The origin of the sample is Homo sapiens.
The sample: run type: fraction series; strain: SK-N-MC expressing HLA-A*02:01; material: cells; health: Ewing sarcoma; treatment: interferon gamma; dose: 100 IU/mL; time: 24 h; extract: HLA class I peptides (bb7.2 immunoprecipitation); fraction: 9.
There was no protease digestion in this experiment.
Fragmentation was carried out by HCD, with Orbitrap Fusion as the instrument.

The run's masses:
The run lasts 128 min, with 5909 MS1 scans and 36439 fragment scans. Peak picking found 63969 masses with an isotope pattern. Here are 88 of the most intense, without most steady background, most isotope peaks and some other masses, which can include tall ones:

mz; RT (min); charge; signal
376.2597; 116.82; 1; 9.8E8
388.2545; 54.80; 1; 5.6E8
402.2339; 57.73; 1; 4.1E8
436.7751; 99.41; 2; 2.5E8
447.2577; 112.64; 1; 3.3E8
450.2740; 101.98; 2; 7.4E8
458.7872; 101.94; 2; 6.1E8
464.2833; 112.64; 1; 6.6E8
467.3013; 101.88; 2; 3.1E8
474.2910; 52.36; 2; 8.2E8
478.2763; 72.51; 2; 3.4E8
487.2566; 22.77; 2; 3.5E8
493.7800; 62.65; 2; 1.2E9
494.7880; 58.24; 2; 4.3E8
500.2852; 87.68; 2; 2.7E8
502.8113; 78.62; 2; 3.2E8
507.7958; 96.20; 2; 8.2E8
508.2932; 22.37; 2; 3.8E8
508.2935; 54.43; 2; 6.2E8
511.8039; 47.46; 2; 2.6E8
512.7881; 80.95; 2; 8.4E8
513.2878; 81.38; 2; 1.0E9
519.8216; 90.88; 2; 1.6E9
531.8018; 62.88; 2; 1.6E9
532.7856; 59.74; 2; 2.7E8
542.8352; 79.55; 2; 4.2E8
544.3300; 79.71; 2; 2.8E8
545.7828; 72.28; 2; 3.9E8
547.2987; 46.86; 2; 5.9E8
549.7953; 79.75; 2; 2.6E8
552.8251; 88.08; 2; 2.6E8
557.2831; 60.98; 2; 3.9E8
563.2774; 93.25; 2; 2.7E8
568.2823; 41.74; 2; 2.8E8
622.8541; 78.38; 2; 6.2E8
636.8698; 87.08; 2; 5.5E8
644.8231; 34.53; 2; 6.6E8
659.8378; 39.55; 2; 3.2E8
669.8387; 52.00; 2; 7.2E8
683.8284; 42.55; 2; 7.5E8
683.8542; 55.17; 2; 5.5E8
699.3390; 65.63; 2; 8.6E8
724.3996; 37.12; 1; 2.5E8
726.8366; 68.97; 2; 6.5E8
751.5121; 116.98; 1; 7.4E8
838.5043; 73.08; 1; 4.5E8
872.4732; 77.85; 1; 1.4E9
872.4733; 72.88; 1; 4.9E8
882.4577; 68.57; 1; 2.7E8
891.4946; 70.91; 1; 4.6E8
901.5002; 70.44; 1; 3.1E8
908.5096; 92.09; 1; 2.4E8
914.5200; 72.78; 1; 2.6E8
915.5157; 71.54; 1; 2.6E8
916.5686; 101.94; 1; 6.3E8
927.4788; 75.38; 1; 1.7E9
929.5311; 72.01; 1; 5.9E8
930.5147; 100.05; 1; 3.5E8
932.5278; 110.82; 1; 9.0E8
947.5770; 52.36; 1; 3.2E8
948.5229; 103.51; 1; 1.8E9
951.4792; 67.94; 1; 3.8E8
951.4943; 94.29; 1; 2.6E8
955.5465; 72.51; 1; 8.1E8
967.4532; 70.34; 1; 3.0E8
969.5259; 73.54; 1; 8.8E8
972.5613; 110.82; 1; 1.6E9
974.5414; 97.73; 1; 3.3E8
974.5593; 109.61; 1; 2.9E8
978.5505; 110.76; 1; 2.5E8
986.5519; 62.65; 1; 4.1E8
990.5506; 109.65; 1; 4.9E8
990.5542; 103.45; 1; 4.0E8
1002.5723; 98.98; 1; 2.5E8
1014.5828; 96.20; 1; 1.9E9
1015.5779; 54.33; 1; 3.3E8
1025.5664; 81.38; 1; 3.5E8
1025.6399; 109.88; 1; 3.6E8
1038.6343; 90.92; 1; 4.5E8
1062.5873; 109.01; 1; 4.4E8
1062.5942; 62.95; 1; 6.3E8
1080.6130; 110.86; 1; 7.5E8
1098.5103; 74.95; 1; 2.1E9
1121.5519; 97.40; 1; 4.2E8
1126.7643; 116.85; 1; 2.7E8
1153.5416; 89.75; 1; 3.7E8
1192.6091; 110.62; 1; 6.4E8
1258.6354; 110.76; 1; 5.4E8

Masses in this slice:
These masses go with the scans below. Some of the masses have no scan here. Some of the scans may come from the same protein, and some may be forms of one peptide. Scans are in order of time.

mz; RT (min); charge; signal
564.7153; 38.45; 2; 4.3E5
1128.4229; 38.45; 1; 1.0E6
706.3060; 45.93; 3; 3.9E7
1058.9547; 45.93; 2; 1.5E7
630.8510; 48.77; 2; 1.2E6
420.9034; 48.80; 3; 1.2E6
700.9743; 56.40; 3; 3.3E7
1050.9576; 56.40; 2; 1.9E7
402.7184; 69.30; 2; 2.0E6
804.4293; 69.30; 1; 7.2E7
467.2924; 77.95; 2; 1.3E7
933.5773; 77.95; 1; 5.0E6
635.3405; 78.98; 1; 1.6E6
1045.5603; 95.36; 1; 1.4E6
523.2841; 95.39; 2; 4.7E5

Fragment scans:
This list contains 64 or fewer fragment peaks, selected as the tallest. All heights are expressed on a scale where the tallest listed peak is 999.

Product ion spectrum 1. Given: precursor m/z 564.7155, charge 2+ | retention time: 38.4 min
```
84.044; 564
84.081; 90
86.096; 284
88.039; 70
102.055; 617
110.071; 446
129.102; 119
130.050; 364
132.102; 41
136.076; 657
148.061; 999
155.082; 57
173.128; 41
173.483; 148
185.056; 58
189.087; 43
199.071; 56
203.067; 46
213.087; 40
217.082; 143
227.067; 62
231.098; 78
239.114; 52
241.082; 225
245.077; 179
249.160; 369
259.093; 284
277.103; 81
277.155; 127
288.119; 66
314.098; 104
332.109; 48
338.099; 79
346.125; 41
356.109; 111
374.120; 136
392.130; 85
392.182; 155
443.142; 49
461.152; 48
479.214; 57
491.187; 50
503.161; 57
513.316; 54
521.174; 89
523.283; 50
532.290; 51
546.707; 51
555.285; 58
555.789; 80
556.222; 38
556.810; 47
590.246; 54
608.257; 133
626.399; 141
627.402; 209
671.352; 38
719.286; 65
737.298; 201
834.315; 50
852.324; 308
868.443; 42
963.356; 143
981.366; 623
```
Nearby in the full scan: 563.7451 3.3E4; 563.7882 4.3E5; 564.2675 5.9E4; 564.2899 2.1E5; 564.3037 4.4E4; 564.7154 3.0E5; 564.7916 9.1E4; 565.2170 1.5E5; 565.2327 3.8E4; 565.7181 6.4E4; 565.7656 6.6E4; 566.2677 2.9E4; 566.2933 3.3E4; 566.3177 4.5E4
Best match: YLDSEEDEE, 99%
What each peak is:
```
84.044; 564 "immonium E-H2O"
84.081; 90 "unassigned"
86.096; 284 "immonium L/I"
88.039; 70 "immonium D"
102.055; 617 "immonium E"
110.071; 446 "unassigned"
129.102; 119 "unassigned"
130.050; 364 "y1-H2O"
132.102; 41 "unassigned"
136.076; 657 "immonium Y"
148.061; 999 "y1"
155.082; 57 "unassigned"
173.128; 41 "unassigned"
173.483; 148 "unassigned"
185.056; 58 "internal-DS-H2O"
189.087; 43 "internal-SE-CO"
199.071; 56 "internal-SE-H2O"
203.067; 46 "internal-DS"
213.087; 40 "unassigned"
217.082; 143 "internal-SE"
227.067; 62 "internal-ED-H2O"
231.098; 78 "unassigned"
239.114; 52 "unassigned"
241.082; 225 "unassigned"
245.077; 179 "internal-ED"
249.160; 369 "a2"
259.093; 284 "y2-H2O"
277.103; 81 "y2"
277.155; 127 "b2"
288.119; 66 "unassigned"
314.098; 104 "internal-DSE-H2O"
332.109; 48 "internal-DSE"
338.099; 79 "unassigned"
346.125; 41 "internal-SEE"
356.109; 111 "unassigned"
374.120; 136 "y3-H2O"
392.130; 85 "y3"
392.182; 155 "b3"
443.142; 49 "unassigned"
461.152; 48 "internal-DSEE"
479.214; 57 "b4"
491.187; 50 "unassigned"
503.161; 57 "y4-H2O"
513.316; 54 "unassigned"
521.174; 89 "y4"
523.283; 50 "unassigned"
532.290; 51 "unassigned"
546.707; 51 "unassigned"
555.285; 58 "unassigned"
555.789; 80 "unassigned"
556.222; 38 "unassigned"
556.810; 47 "unassigned"
590.246; 54 "b5-H2O"
608.257; 133 "b5"
626.399; 141 "unassigned"
627.402; 209 "unassigned"
671.352; 38 "unassigned"
719.286; 65 "b6-H2O"
737.298; 201 "b6"
834.315; 50 "b7-H2O"
852.324; 308 "b7"
868.443; 42 "unassigned"
963.356; 143 "b8-H2O"
981.366; 623 "b8"
```

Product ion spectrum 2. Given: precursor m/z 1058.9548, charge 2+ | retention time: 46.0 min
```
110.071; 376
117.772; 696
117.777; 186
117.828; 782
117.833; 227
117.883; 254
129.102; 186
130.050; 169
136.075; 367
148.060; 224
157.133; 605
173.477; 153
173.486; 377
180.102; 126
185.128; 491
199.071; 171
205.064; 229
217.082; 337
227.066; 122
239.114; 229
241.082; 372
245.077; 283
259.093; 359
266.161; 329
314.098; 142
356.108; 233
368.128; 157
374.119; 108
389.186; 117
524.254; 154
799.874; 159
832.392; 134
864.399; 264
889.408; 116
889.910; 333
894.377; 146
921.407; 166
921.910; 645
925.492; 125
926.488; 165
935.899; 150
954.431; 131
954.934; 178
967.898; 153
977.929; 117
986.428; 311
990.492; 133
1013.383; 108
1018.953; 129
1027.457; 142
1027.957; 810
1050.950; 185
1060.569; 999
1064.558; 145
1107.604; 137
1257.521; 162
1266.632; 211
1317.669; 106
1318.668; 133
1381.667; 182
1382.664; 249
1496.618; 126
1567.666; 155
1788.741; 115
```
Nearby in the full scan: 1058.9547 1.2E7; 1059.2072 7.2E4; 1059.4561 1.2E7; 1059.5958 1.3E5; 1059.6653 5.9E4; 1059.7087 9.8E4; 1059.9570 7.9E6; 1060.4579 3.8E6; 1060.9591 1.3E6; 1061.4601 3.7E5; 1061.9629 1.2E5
Best match: ALM[Oxidation]GYATHKYLDSEEDEE, 60%
What each peak is:
```
110.071; 376 "immonium H"
117.772; 696 "unassigned"
117.777; 186 "unassigned"
117.828; 782 "unassigned"
117.833; 227 "unassigned"
117.883; 254 "unassigned"
129.102; 186 "unassigned"
130.050; 169 "y1-H2O"
136.075; 367 "immonium Y"
148.060; 224 "y1"
157.133; 605 "a2"
173.477; 153 "unassigned"
173.486; 377 "unassigned"
180.102; 126 "unassigned"
185.128; 491 "b2"
199.071; 171 "unassigned"
205.064; 229 "unassigned"
217.082; 337 "unassigned"
227.066; 122 "unassigned"
239.114; 229 "unassigned"
241.082; 372 "unassigned"
245.077; 283 "unassigned"
259.093; 359 "y2-H2O"
266.161; 329 "unassigned"
314.098; 142 "unassigned"
356.108; 233 "unassigned"
368.128; 157 "unassigned"
374.119; 108 "y3-H2O"
389.186; 117 "b4"
524.254; 154 "unassigned"
799.874; 159 "unassigned"
832.392; 134 "unassigned"
864.399; 264 "unassigned"
889.408; 116 "unassigned"
889.910; 333 "unassigned"
894.377; 146 "unassigned"
921.407; 166 "unassigned"
921.910; 645 "unassigned"
925.492; 125 "b9-CH4SO"
926.488; 165 "unassigned"
935.899; 150 "unassigned"
954.431; 131 "unassigned"
954.934; 178 "unassigned"
967.898; 153 "unassigned"
977.929; 117 "unassigned"
986.428; 311 "unassigned"
990.492; 133 "unassigned"
1013.383; 108 "unassigned"
1018.953; 129 "unassigned"
1027.457; 142 "unassigned"
1027.957; 810 "unassigned"
1050.950; 185 "unassigned"
1060.569; 999 "unassigned"
1064.558; 145 "unassigned"
1107.604; 137 "unassigned"
1257.521; 162 "unassigned"
1266.632; 211 "unassigned"
1317.669; 106 "unassigned"
1318.668; 133 "unassigned"
1381.667; 182 "unassigned"
1382.664; 249 "unassigned"
1496.618; 126 "unassigned"
1567.666; 155 "unassigned"
1788.741; 115 "unassigned"
```

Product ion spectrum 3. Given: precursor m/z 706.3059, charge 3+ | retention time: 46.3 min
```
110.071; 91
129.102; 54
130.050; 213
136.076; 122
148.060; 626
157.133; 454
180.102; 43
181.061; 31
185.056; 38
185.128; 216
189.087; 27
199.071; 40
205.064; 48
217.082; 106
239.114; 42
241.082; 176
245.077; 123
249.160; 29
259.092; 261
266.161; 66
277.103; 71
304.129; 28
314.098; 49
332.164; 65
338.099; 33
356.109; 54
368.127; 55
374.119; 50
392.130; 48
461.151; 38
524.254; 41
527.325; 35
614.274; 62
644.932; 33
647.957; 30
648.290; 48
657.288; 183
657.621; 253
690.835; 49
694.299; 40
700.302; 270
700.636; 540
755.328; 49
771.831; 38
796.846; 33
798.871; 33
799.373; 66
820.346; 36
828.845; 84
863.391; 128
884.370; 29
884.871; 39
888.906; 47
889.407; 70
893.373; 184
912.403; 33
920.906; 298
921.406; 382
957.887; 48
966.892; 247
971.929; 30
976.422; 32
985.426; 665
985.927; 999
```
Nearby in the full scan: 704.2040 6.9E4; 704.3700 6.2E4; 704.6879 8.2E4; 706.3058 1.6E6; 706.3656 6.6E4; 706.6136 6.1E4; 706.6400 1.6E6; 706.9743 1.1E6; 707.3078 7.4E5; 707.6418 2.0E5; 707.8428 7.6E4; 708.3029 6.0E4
Relative to scan 1, the neutral mass is about 988.48 Da heavier. Shared peaks include scan 1's y1, y2 and y3.
Best match: ALM[Oxidation]GYATHKYLDSEEDEE, 90%
What each peak is:
```
110.071; 91 "immonium H"
129.102; 54 "unassigned"
130.050; 213 "y1-H2O"
136.076; 122 "immonium Y"
148.060; 626 "y1"
157.133; 454 "a2"
180.102; 43 "unassigned"
181.061; 31 "unassigned"
185.056; 38 "unassigned"
185.128; 216 "b2"
189.087; 27 "internal-SE-CO"
199.071; 40 "internal-SE-H2O"
205.064; 48 "internal-M[Oxidation]G"
217.082; 106 "internal-SE"
239.114; 42 "internal-TH"
241.082; 176 "unassigned"
245.077; 123 "internal-ED"
249.160; 29 "unassigned"
259.092; 261 "y2-H2O"
266.161; 66 "internal-HK"
277.103; 71 "y2"
304.129; 28 "unassigned"
314.098; 49 "unassigned"
332.164; 65 "b3"
338.099; 33 "unassigned"
356.109; 54 "unassigned"
368.127; 55 "internal-M[Oxidation]GY"
374.119; 50 "y3-H2O"
392.130; 48 "y3"
461.151; 38 "internal-DSEE"
524.254; 41 "unassigned"
527.325; 35 "unassigned"
614.274; 62 "unassigned"
644.932; 33 "y16+++"
647.957; 30 "unassigned"
648.290; 48 "unassigned"
657.288; 183 "unassigned"
657.621; 253 "unassigned"
690.835; 49 "b12++"
694.299; 40 "unassigned"
700.302; 270 "p-H2O+++"
700.636; 540 "p-NH3+++"
755.328; 49 "unassigned"
771.831; 38 "unassigned"
796.846; 33 "unassigned"
798.871; 33 "b14++"
799.373; 66 "unassigned"
820.346; 36 "unassigned"
828.845; 84 "unassigned"
863.391; 128 "b15++"
884.370; 29 "y15-H2O++"
884.871; 39 "y15-H2O++ iso1"
888.906; 47 "unassigned"
889.407; 70 "unassigned"
893.373; 184 "y15++"
912.403; 33 "unassigned"
920.906; 298 "b16++"
921.406; 382 "b16++ iso1"
957.887; 48 "y16-H2O++"
966.892; 247 "y16++"
971.929; 30 "unassigned"
976.422; 32 "b17-H2O++"
985.426; 665 "b17++"
985.927; 999 "b17++ iso1"
```

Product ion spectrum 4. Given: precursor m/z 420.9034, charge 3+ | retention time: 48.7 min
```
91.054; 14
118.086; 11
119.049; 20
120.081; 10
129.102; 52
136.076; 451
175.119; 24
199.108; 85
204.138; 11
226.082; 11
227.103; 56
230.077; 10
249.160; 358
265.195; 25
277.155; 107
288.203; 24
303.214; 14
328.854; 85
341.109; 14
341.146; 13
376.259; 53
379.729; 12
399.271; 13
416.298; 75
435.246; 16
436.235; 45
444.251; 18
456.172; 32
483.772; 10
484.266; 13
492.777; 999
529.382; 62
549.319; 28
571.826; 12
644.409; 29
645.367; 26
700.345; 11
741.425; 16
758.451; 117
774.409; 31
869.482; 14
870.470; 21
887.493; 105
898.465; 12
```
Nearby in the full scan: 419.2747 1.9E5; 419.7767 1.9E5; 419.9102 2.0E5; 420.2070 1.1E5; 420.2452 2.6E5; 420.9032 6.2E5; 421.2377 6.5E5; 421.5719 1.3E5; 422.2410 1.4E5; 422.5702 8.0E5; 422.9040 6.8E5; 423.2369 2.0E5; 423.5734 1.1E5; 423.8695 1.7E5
Best match: YLPENDLKRL, 99%
What each peak is:
```
91.054; 14 "unassigned"
118.086; 11 "unassigned"
119.049; 20 "unassigned"
120.081; 10 "unassigned"
129.102; 52 "unassigned"
136.076; 451 "immonium Y"
175.119; 24 "unassigned"
199.108; 85 "internal-PE-CO"
204.138; 11 "unassigned"
226.082; 11 "unassigned"
227.103; 56 "internal-PE"
230.077; 10 "internal-ND"
249.160; 358 "a2"
265.195; 25 "y4++"
277.155; 107 "b2"
288.203; 24 "y2"
303.214; 14 "unassigned"
328.854; 85 "y8+++"
341.109; 14 "unassigned"
341.146; 13 "internal-PEN"
376.259; 53 "unassigned"
379.729; 12 "y6++"
399.271; 13 "y3-NH3"
416.298; 75 "y3"
435.246; 16 "y7-H2O++"
436.235; 45 "unassigned"
444.251; 18 "y7++"
456.172; 32 "internal-PEND"
483.772; 10 "y8-H2O++"
484.266; 13 "y8-NH3++"
492.777; 999 "y8++"
529.382; 62 "y4"
549.319; 28 "y9++"
571.826; 12 "unassigned"
644.409; 29 "y5"
645.367; 26 "unassigned"
700.345; 11 "unassigned"
741.425; 16 "y6-NH3"
758.451; 117 "y6"
774.409; 31 "unassigned"
869.482; 14 "y7-H2O"
870.470; 21 "y7-NH3"
887.493; 105 "y7"
898.465; 12 "unassigned"
```

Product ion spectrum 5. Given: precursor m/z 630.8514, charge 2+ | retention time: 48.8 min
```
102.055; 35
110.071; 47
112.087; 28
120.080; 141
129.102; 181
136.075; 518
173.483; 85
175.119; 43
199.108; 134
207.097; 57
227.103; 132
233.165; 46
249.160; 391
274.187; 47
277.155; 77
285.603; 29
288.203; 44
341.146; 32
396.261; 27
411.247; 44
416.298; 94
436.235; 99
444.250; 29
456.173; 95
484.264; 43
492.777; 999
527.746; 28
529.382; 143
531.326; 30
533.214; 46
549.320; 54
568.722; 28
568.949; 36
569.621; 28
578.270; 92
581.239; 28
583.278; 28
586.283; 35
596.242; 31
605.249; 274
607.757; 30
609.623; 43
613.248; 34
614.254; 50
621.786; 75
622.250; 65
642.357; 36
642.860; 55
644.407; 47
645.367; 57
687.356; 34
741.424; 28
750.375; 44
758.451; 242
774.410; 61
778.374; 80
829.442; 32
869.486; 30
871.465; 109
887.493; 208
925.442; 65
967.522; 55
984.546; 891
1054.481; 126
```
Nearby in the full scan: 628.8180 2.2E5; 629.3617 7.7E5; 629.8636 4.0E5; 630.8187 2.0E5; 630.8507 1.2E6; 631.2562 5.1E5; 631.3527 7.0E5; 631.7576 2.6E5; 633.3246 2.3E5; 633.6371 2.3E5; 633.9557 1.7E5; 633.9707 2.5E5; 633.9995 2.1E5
The same neutral mass as scan 4, at another charge and at about the same time. The peaks in common include that scan's y3, y4, y5, y6, y7, y7++, y8++ and y9++.
Best match: YLPENDLKRL, 99%
What each peak is:
```
102.055; 35 "immonium E"
110.071; 47 "unassigned"
112.087; 28 "immonium R-NH3"
120.080; 141 "unassigned"
129.102; 181 "unassigned"
136.075; 518 "immonium Y"
173.483; 85 "unassigned"
175.119; 43 "unassigned"
199.108; 134 "internal-PE-CO"
207.097; 57 "unassigned"
227.103; 132 "internal-PE"
233.165; 46 "unassigned"
249.160; 391 "a2"
274.187; 47 "unassigned"
277.155; 77 "b2"
285.603; 29 "unassigned"
288.203; 44 "y2"
341.146; 32 "internal-PEN"
396.261; 27 "unassigned"
411.247; 44 "unassigned"
416.298; 94 "y3"
436.235; 99 "unassigned"
444.250; 29 "y7++"
456.173; 95 "internal-PEND"
484.264; 43 "y8-NH3++"
492.777; 999 "y8++"
527.746; 28 "unassigned"
529.382; 143 "y4"
531.326; 30 "unassigned"
533.214; 46 "unassigned"
549.320; 54 "y9++"
568.722; 28 "unassigned"
568.949; 36 "unassigned"
569.621; 28 "unassigned"
578.270; 92 "unassigned"
581.239; 28 "unassigned"
583.278; 28 "unassigned"
586.283; 35 "unassigned"
596.242; 31 "unassigned"
605.249; 274 "unassigned"
607.757; 30 "unassigned"
609.623; 43 "unassigned"
613.248; 34 "unassigned"
614.254; 50 "unassigned"
621.786; 75 "unassigned"
622.250; 65 "unassigned"
642.357; 36 "unassigned"
642.860; 55 "unassigned"
644.407; 47 "y5"
645.367; 57 "unassigned"
687.356; 34 "unassigned"
741.424; 28 "y6-NH3"
750.375; 44 "unassigned"
758.451; 242 "y6"
774.410; 61 "unassigned"
778.374; 80 "unassigned"
829.442; 32 "unassigned"
869.486; 30 "y7-H2O"
871.465; 109 "unassigned"
887.493; 208 "y7"
925.442; 65 "unassigned"
967.522; 55 "y8-NH3"
984.546; 891 "y8"
1054.481; 126 "unassigned"
```

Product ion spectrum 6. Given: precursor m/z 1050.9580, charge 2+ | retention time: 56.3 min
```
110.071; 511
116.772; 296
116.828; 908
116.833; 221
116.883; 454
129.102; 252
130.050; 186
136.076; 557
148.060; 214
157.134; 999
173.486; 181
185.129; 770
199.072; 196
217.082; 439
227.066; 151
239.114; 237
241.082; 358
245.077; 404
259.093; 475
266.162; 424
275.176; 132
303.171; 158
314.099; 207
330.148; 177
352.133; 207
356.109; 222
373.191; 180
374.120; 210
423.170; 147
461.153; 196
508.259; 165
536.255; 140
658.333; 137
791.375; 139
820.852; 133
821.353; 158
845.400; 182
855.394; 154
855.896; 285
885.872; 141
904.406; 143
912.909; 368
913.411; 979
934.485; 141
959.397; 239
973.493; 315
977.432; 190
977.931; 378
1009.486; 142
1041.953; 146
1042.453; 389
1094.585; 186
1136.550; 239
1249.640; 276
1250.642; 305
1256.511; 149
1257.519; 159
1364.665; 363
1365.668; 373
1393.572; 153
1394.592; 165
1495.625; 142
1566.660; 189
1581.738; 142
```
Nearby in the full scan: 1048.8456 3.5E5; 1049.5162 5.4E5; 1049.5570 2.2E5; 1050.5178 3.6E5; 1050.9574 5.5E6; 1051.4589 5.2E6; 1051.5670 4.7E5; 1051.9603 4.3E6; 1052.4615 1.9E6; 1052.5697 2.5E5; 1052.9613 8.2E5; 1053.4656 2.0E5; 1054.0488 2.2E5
Against scan 3, this peptide measures about 15.99 Da lighter. Shared peaks include scan 3's b2 and y1. Shifted by that mass, divided by the ion's charge: scan 3's b15++ to 855.39, b16++ to 912.91, b17++ to 977.43.
Best match: ALMGYATHKYLDSEEDEE, 99%
What each peak is:
```
110.071; 511 "immonium H"
116.772; 296 "unassigned"
116.828; 908 "unassigned"
116.833; 221 "unassigned"
116.883; 454 "unassigned"
129.102; 252 "unassigned"
130.050; 186 "y1-H2O"
136.076; 557 "immonium Y"
148.060; 214 "y1"
157.134; 999 "a2"
173.486; 181 "unassigned"
185.129; 770 "b2"
199.072; 196 "internal-SE-H2O"
217.082; 439 "internal-SE"
227.066; 151 "internal-ED-H2O"
239.114; 237 "internal-TH"
241.082; 358 "unassigned"
245.077; 404 "internal-ED"
259.093; 475 "y2-H2O"
266.162; 424 "internal-HK"
275.176; 132 "unassigned"
303.171; 158 "unassigned"
314.099; 207 "unassigned"
330.148; 177 "unassigned"
352.133; 207 "internal-MGY"
356.109; 222 "unassigned"
373.191; 180 "b4"
374.120; 210 "y3-H2O"
423.170; 147 "internal-MGYA"
461.153; 196 "internal-DSEE"
508.259; 165 "a5"
536.255; 140 "b5"
658.333; 137 "unassigned"
791.375; 139 "unassigned"
820.852; 133 "unassigned"
821.353; 158 "unassigned"
845.400; 182 "b8"
855.394; 154 "b15++"
855.896; 285 "b15++ iso1"
885.872; 141 "unassigned"
904.406; 143 "b16-NH3++"
912.909; 368 "b16++"
913.411; 979 "unassigned"
934.485; 141 "unassigned"
959.397; 239 "unassigned"
973.493; 315 "b9"
977.432; 190 "b17++"
977.931; 378 "b17++ iso1"
1009.486; 142 "unassigned"
1041.953; 146 "p-H2O++"
1042.453; 389 "p-NH3++"
1094.585; 186 "unassigned"
1136.550; 239 "b10"
1249.640; 276 "b11"
1250.642; 305 "b11 iso1"
1256.511; 149 "y10"
1257.519; 159 "y10 iso1"
1364.665; 363 "b12"
1365.668; 373 "b12 iso1"
1393.572; 153 "y11"
1394.592; 165 "unassigned"
1495.625; 142 "unassigned"
1566.660; 189 "unassigned"
1581.738; 142 "unassigned"
```

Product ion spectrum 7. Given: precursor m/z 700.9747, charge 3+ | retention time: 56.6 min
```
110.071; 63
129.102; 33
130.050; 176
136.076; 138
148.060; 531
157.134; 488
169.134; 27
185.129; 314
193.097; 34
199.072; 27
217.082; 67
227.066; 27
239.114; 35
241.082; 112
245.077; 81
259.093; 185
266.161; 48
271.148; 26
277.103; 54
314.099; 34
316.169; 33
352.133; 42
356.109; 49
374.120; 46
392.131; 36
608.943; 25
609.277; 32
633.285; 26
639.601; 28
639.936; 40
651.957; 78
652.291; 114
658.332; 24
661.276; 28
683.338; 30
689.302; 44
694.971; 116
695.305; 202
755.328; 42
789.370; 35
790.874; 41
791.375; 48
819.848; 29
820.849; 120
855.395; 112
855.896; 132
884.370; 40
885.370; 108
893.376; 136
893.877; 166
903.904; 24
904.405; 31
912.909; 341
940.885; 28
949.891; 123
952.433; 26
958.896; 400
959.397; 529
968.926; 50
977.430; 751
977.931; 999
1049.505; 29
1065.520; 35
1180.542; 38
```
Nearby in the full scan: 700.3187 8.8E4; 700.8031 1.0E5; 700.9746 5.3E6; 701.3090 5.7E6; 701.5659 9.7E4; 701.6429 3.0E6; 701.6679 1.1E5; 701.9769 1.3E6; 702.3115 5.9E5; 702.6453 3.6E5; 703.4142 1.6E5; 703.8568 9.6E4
Same neutral mass as scan 6, in a different charge state and at about the same time. Recurring here: that scan's b2, b15++, b16++, b17++ and y1.
Best match: ALMGYATHKYLDSEEDEE, 90%
What each peak is:
```
110.071; 63 "immonium H"
129.102; 33 "unassigned"
130.050; 176 "y1-H2O"
136.076; 138 "immonium Y"
148.060; 531 "y1"
157.134; 488 "a2"
169.134; 27 "unassigned"
185.129; 314 "b2"
193.097; 34 "unassigned"
199.072; 27 "internal-SE-H2O"
217.082; 67 "internal-SE"
227.066; 27 "internal-ED-H2O"
239.114; 35 "internal-TH"
241.082; 112 "unassigned"
245.077; 81 "internal-ED"
259.093; 185 "y2-H2O"
266.161; 48 "internal-HK"
271.148; 26 "unassigned"
277.103; 54 "y2"
314.099; 34 "unassigned"
316.169; 33 "b3"
352.133; 42 "internal-MGY"
356.109; 49 "unassigned"
374.120; 46 "y3-H2O"
392.131; 36 "y3"
608.943; 25 "unassigned"
609.277; 32 "unassigned"
633.285; 26 "unassigned"
639.601; 28 "y16+++"
639.936; 40 "y16+++ iso1"
651.957; 78 "unassigned"
652.291; 114 "unassigned"
658.332; 24 "unassigned"
661.276; 28 "unassigned"
683.338; 30 "unassigned"
689.302; 44 "unassigned"
694.971; 116 "p-H2O+++"
695.305; 202 "p-NH3+++"
755.328; 42 "unassigned"
789.370; 35 "unassigned"
790.874; 41 "b14++"
791.375; 48 "b14++ iso1"
819.848; 29 "unassigned"
820.849; 120 "unassigned"
855.395; 112 "b15++"
855.896; 132 "b15++ iso1"
884.370; 40 "y15-H2O++"
885.370; 108 "unassigned"
893.376; 136 "y15++"
893.877; 166 "y15++ iso1"
903.904; 24 "b16-H2O++"
904.405; 31 "b16-H2O++ iso1"
912.909; 341 "b16++"
940.885; 28 "unassigned"
949.891; 123 "y16-H2O++"
952.433; 26 "unassigned"
958.896; 400 "y16++"
959.397; 529 "y16++ iso1"
968.926; 50 "b17-NH3++"
977.430; 751 "b17++"
977.931; 999 "b17++ iso1"
1049.505; 29 "unassigned"
1065.520; 35 "unassigned"
1180.542; 38 "unassigned"
```

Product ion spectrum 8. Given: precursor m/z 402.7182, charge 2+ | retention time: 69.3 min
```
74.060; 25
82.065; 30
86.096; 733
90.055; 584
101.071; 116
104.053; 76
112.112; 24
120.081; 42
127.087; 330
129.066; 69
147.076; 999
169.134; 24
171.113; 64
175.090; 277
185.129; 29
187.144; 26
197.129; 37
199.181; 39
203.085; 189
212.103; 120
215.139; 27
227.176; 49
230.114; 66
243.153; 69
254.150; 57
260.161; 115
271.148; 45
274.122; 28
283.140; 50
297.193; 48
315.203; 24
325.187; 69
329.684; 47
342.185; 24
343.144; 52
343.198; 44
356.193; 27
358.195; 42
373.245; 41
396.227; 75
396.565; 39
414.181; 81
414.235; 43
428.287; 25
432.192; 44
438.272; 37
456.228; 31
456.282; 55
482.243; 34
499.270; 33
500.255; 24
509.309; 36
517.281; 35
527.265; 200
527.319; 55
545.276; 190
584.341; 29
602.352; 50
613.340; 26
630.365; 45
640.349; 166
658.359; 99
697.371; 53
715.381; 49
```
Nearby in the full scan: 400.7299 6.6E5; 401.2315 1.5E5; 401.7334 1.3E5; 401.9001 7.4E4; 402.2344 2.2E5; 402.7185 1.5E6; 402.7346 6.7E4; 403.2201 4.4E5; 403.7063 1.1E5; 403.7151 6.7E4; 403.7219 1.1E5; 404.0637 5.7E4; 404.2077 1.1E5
Best match: AMAGTLLGA, 99%
What each peak is:
```
74.060; 25 "immonium T"
82.065; 30 "unassigned"
86.096; 733 "immonium L/I"
90.055; 584 "y1"
101.071; 116 "unassigned"
104.053; 76 "immonium M"
112.112; 24 "unassigned"
120.081; 42 "unassigned"
127.087; 330 "unassigned"
129.066; 69 "y2-H2O"
147.076; 999 "y2"
169.134; 24 "unassigned"
171.113; 64 "internal-LG"
175.090; 277 "a2"
185.129; 29 "unassigned"
187.144; 26 "internal-TL-CO"
197.129; 37 "internal-TL-H2O"
199.181; 39 "internal-LL-CO"
203.085; 189 "b2"
212.103; 120 "internal-AGT-H2O"
215.139; 27 "internal-TL"
227.176; 49 "internal-LL"
230.114; 66 "internal-AGT"
243.153; 69 "unassigned"
254.150; 57 "unassigned"
260.161; 115 "y3"
271.148; 45 "unassigned"
274.122; 28 "b3"
283.140; 50 "unassigned"
297.193; 48 "unassigned"
315.203; 24 "unassigned"
325.187; 69 "unassigned"
329.684; 47 "unassigned"
342.185; 24 "unassigned"
343.144; 52 "unassigned"
343.198; 44 "internal-AGTL"
356.193; 27 "unassigned"
358.195; 42 "unassigned"
373.245; 41 "y4"
396.227; 75 "unassigned"
396.565; 39 "unassigned"
414.181; 81 "b5-H2O"
414.235; 43 "unassigned"
428.287; 25 "unassigned"
432.192; 44 "b5"
438.272; 37 "unassigned"
456.228; 31 "unassigned"
456.282; 55 "y5-H2O"
482.243; 34 "unassigned"
499.270; 33 "unassigned"
500.255; 24 "unassigned"
509.309; 36 "unassigned"
517.281; 35 "a6"
527.265; 200 "b6-H2O"
527.319; 55 "unassigned"
545.276; 190 "b6"
584.341; 29 "y7-H2O"
602.352; 50 "y7"
613.340; 26 "unassigned"
630.365; 45 "a7"
640.349; 166 "b7-H2O"
658.359; 99 "b7"
697.371; 53 "b8-H2O"
715.381; 49 "b8"
```

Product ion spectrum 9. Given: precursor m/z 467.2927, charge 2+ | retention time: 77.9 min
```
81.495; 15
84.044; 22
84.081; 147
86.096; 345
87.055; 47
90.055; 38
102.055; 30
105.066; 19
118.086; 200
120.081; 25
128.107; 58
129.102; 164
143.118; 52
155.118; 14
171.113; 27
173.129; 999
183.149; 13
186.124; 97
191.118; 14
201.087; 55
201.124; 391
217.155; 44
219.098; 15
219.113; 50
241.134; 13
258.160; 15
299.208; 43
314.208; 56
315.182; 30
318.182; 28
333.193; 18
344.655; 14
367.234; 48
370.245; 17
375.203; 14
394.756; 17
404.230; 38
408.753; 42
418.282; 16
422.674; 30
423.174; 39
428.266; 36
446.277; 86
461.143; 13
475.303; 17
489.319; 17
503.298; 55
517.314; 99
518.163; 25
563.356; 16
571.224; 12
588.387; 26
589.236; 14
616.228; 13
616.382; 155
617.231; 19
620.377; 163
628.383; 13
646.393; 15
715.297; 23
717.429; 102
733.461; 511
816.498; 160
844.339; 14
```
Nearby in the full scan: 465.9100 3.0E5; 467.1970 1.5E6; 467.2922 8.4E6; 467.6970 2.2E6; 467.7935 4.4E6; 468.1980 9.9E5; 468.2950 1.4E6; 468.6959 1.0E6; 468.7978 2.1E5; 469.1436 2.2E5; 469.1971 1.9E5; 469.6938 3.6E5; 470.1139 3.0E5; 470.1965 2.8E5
Best match: SILGKFAVV, 99%
What each peak is:
```
81.495; 15 "unassigned"
84.044; 22 "unassigned"
84.081; 147 "immonium K-NH3"
86.096; 345 "immonium L/I"
87.055; 47 "unassigned"
90.055; 38 "unassigned"
102.055; 30 "unassigned"
105.066; 19 "unassigned"
118.086; 200 "y1"
120.081; 25 "immonium F"
128.107; 58 "unassigned"
129.102; 164 "unassigned"
143.118; 52 "internal-LG-CO"
155.118; 14 "unassigned"
171.113; 27 "internal-LG"
173.129; 999 "a2"
183.149; 13 "unassigned"
186.124; 97 "internal-GK"
191.118; 14 "internal-FA-CO"
201.087; 55 "unassigned"
201.124; 391 "b2"
217.155; 44 "y2"
219.098; 15 "unassigned"
219.113; 50 "internal-FA"
241.134; 13 "unassigned"
258.160; 15 "unassigned"
299.208; 43 "internal-LGK"
314.208; 56 "b3"
315.182; 30 "unassigned"
318.182; 28 "internal-FAV"
333.193; 18 "internal-GKF"
344.655; 14 "unassigned"
367.234; 48 "y7++"
370.245; 17 "unassigned"
375.203; 14 "unassigned"
394.756; 17 "unassigned"
404.230; 38 "internal-GKFA"
408.753; 42 "b8++"
418.282; 16 "unassigned"
422.674; 30 "unassigned"
423.174; 39 "unassigned"
428.266; 36 "unassigned"
446.277; 86 "internal-LGKF"
461.143; 13 "unassigned"
475.303; 17 "unassigned"
489.319; 17 "unassigned"
503.298; 55 "unassigned"
517.314; 99 "unassigned"
518.163; 25 "unassigned"
563.356; 16 "y5"
571.224; 12 "unassigned"
588.387; 26 "unassigned"
589.236; 14 "unassigned"
616.228; 13 "unassigned"
616.382; 155 "unassigned"
617.231; 19 "unassigned"
620.377; 163 "y6"
628.383; 13 "b6-H2O"
646.393; 15 "b6"
715.297; 23 "unassigned"
717.429; 102 "b7"
733.461; 511 "y7"
816.498; 160 "b8"
844.339; 14 "unassigned"
```

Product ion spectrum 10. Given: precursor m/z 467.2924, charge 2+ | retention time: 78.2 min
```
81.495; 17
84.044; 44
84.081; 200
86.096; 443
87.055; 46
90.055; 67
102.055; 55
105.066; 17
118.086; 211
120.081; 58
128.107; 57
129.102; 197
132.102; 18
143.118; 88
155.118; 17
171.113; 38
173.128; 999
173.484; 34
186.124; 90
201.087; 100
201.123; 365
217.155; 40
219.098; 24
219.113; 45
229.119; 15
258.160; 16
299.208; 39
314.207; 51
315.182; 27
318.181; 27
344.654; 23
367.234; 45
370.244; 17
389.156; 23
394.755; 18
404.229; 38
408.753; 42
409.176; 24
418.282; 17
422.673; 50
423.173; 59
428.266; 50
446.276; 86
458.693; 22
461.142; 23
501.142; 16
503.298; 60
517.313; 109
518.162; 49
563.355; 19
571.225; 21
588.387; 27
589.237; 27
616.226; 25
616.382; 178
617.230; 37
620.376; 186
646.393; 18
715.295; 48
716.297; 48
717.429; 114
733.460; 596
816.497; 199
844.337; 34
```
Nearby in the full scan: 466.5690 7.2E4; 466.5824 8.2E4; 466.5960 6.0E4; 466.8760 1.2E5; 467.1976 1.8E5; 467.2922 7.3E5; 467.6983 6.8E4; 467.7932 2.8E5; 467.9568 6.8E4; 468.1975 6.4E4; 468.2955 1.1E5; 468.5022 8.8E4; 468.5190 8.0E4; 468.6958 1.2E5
The same precursor as scan 9 and at about the same time. Recurring here: scan 9's b8, b8++, y1, y2, y5, y6, y7 and y7++.
Best match: SILGKFAVV, 99%
What each peak is:
```
81.495; 17 "unassigned"
84.044; 44 "unassigned"
84.081; 200 "immonium K-NH3"
86.096; 443 "immonium L/I"
87.055; 46 "unassigned"
90.055; 67 "unassigned"
102.055; 55 "unassigned"
105.066; 17 "unassigned"
118.086; 211 "y1"
120.081; 58 "immonium F"
128.107; 57 "unassigned"
129.102; 197 "unassigned"
132.102; 18 "unassigned"
143.118; 88 "internal-LG-CO"
155.118; 17 "unassigned"
171.113; 38 "internal-LG"
173.128; 999 "a2"
173.484; 34 "unassigned"
186.124; 90 "internal-GK"
201.087; 100 "unassigned"
201.123; 365 "b2"
217.155; 40 "y2"
219.098; 24 "unassigned"
219.113; 45 "internal-FA"
229.119; 15 "unassigned"
258.160; 16 "unassigned"
299.208; 39 "internal-LGK"
314.207; 51 "b3"
315.182; 27 "unassigned"
318.181; 27 "internal-FAV"
344.654; 23 "unassigned"
367.234; 45 "y7++"
370.244; 17 "unassigned"
389.156; 23 "unassigned"
394.755; 18 "unassigned"
404.229; 38 "internal-GKFA"
408.753; 42 "b8++"
409.176; 24 "unassigned"
418.282; 17 "unassigned"
422.673; 50 "unassigned"
423.173; 59 "unassigned"
428.266; 50 "unassigned"
446.276; 86 "internal-LGKF"
458.693; 22 "unassigned"
461.142; 23 "unassigned"
501.142; 16 "unassigned"
503.298; 60 "unassigned"
517.313; 109 "unassigned"
518.162; 49 "unassigned"
563.355; 19 "y5"
571.225; 21 "unassigned"
588.387; 27 "unassigned"
589.237; 27 "unassigned"
616.226; 25 "unassigned"
616.382; 178 "unassigned"
617.230; 37 "unassigned"
620.376; 186 "y6"
646.393; 18 "b6"
715.295; 48 "unassigned"
716.297; 48 "unassigned"
717.429; 114 "b7"
733.460; 596 "y7"
816.497; 199 "b8"
844.337; 34 "unassigned"
```

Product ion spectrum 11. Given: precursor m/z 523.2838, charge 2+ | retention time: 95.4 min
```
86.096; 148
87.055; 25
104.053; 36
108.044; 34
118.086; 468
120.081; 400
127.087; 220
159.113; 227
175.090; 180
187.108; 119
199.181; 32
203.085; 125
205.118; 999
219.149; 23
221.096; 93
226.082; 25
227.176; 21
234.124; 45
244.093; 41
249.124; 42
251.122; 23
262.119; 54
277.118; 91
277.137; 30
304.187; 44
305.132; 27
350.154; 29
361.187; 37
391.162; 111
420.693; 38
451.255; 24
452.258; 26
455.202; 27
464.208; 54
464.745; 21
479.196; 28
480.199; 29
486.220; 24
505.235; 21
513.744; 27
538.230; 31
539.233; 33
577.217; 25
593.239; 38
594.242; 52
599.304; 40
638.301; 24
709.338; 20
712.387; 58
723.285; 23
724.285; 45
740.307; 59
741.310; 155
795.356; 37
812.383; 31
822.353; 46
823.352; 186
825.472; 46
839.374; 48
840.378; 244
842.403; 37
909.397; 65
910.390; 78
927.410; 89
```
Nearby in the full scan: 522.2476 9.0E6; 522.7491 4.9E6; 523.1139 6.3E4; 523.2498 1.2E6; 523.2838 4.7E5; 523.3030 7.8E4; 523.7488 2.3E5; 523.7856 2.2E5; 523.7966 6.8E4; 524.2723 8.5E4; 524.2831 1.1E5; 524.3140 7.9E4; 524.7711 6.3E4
Best match: LIDEQILCV, 99%
What each peak is:
```
86.096; 148 "immonium L/I"
87.055; 25 "unassigned"
104.053; 36 "unassigned"
108.044; 34 "unassigned"
118.086; 468 "y1"
120.081; 400 "unassigned"
127.087; 220 "unassigned"
159.113; 227 "unassigned"
175.090; 180 "unassigned"
187.108; 119 "unassigned"
199.181; 32 "a2"
203.085; 125 "unassigned"
205.118; 999 "unassigned"
219.149; 23 "unassigned"
221.096; 93 "y2"
226.082; 25 "unassigned"
227.176; 21 "b2"
234.124; 45 "unassigned"
244.093; 41 "unassigned"
249.124; 42 "unassigned"
251.122; 23 "unassigned"
262.119; 54 "unassigned"
277.118; 91 "unassigned"
277.137; 30 "unassigned"
304.187; 44 "unassigned"
305.132; 27 "unassigned"
350.154; 29 "unassigned"
361.187; 37 "unassigned"
391.162; 111 "unassigned"
420.693; 38 "unassigned"
451.255; 24 "unassigned"
452.258; 26 "unassigned"
455.202; 27 "unassigned"
464.208; 54 "unassigned"
464.745; 21 "unassigned"
479.196; 28 "unassigned"
480.199; 29 "unassigned"
486.220; 24 "unassigned"
505.235; 21 "unassigned"
513.744; 27 "unassigned"
538.230; 31 "unassigned"
539.233; 33 "unassigned"
577.217; 25 "unassigned"
593.239; 38 "unassigned"
594.242; 52 "unassigned"
599.304; 40 "b5"
638.301; 24 "unassigned"
709.338; 20 "unassigned"
712.387; 58 "b6"
723.285; 23 "unassigned"
724.285; 45 "unassigned"
740.307; 59 "unassigned"
741.310; 155 "unassigned"
795.356; 37 "unassigned"
812.383; 31 "unassigned"
822.353; 46 "unassigned"
823.352; 186 "unassigned"
825.472; 46 "b7"
839.374; 48 "unassigned"
840.378; 244 "unassigned"
842.403; 37 "unassigned"
909.397; 65 "unassigned"
910.390; 78 "unassigned"
927.410; 89 "unassigned"
```
Likely interfering peptide: AMFENFVSV/2 at m/z 522.25, with b2 203.09, y2 205.12, y3 304.19, b3 350.15, y4 451.26, b4 479.20, b5 593.24, b6 740.31, b7 839.37

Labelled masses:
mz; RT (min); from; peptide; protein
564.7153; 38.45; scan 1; YLDSEEDEE; IFI6
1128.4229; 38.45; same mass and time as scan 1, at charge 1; YLDSEEDEE; IFI6
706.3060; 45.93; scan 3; ALM[Oxidation]GYATHKYLDSEEDEE; IFI6
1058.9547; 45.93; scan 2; ALM[Oxidation]GYATHKYLDSEEDEE (uncertain); IFI6, if the peptide is right
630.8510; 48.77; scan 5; YLPENDLKRL; PPP6C
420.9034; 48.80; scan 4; YLPENDLKRL; PPP6C
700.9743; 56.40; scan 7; ALMGYATHKYLDSEEDEE; IFI6
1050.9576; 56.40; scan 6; ALMGYATHKYLDSEEDEE; IFI6
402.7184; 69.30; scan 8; AMAGTLLGA; CARS1
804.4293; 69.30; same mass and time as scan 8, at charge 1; AMAGTLLGA; CARS1
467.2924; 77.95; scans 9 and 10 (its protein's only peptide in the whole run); SILGKFAVV; METTL3 (rests on one peptide)
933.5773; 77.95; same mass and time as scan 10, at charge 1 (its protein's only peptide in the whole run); SILGKFAVV; METTL3 (rests on one peptide)
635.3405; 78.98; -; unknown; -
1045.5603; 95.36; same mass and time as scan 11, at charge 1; LIDEQILCV; PPP6C
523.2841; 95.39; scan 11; LIDEQILCV; PPP6C

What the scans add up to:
- Scans 1, 3, 6 and 7: 2 peptides of Interferon alpha-inducible protein 6 (IFI6, P09912). These scans cover residues 113-130 of its 130 residues. Scan 2 may belong here too.
- Scans 4, 5 and 11: 2 peptides of Serine/threonine-protein phosphatase 6 catalytic subunit (PPP6C, O00743). These scans cover residues 18-27 and 154-162 of its 305 residues.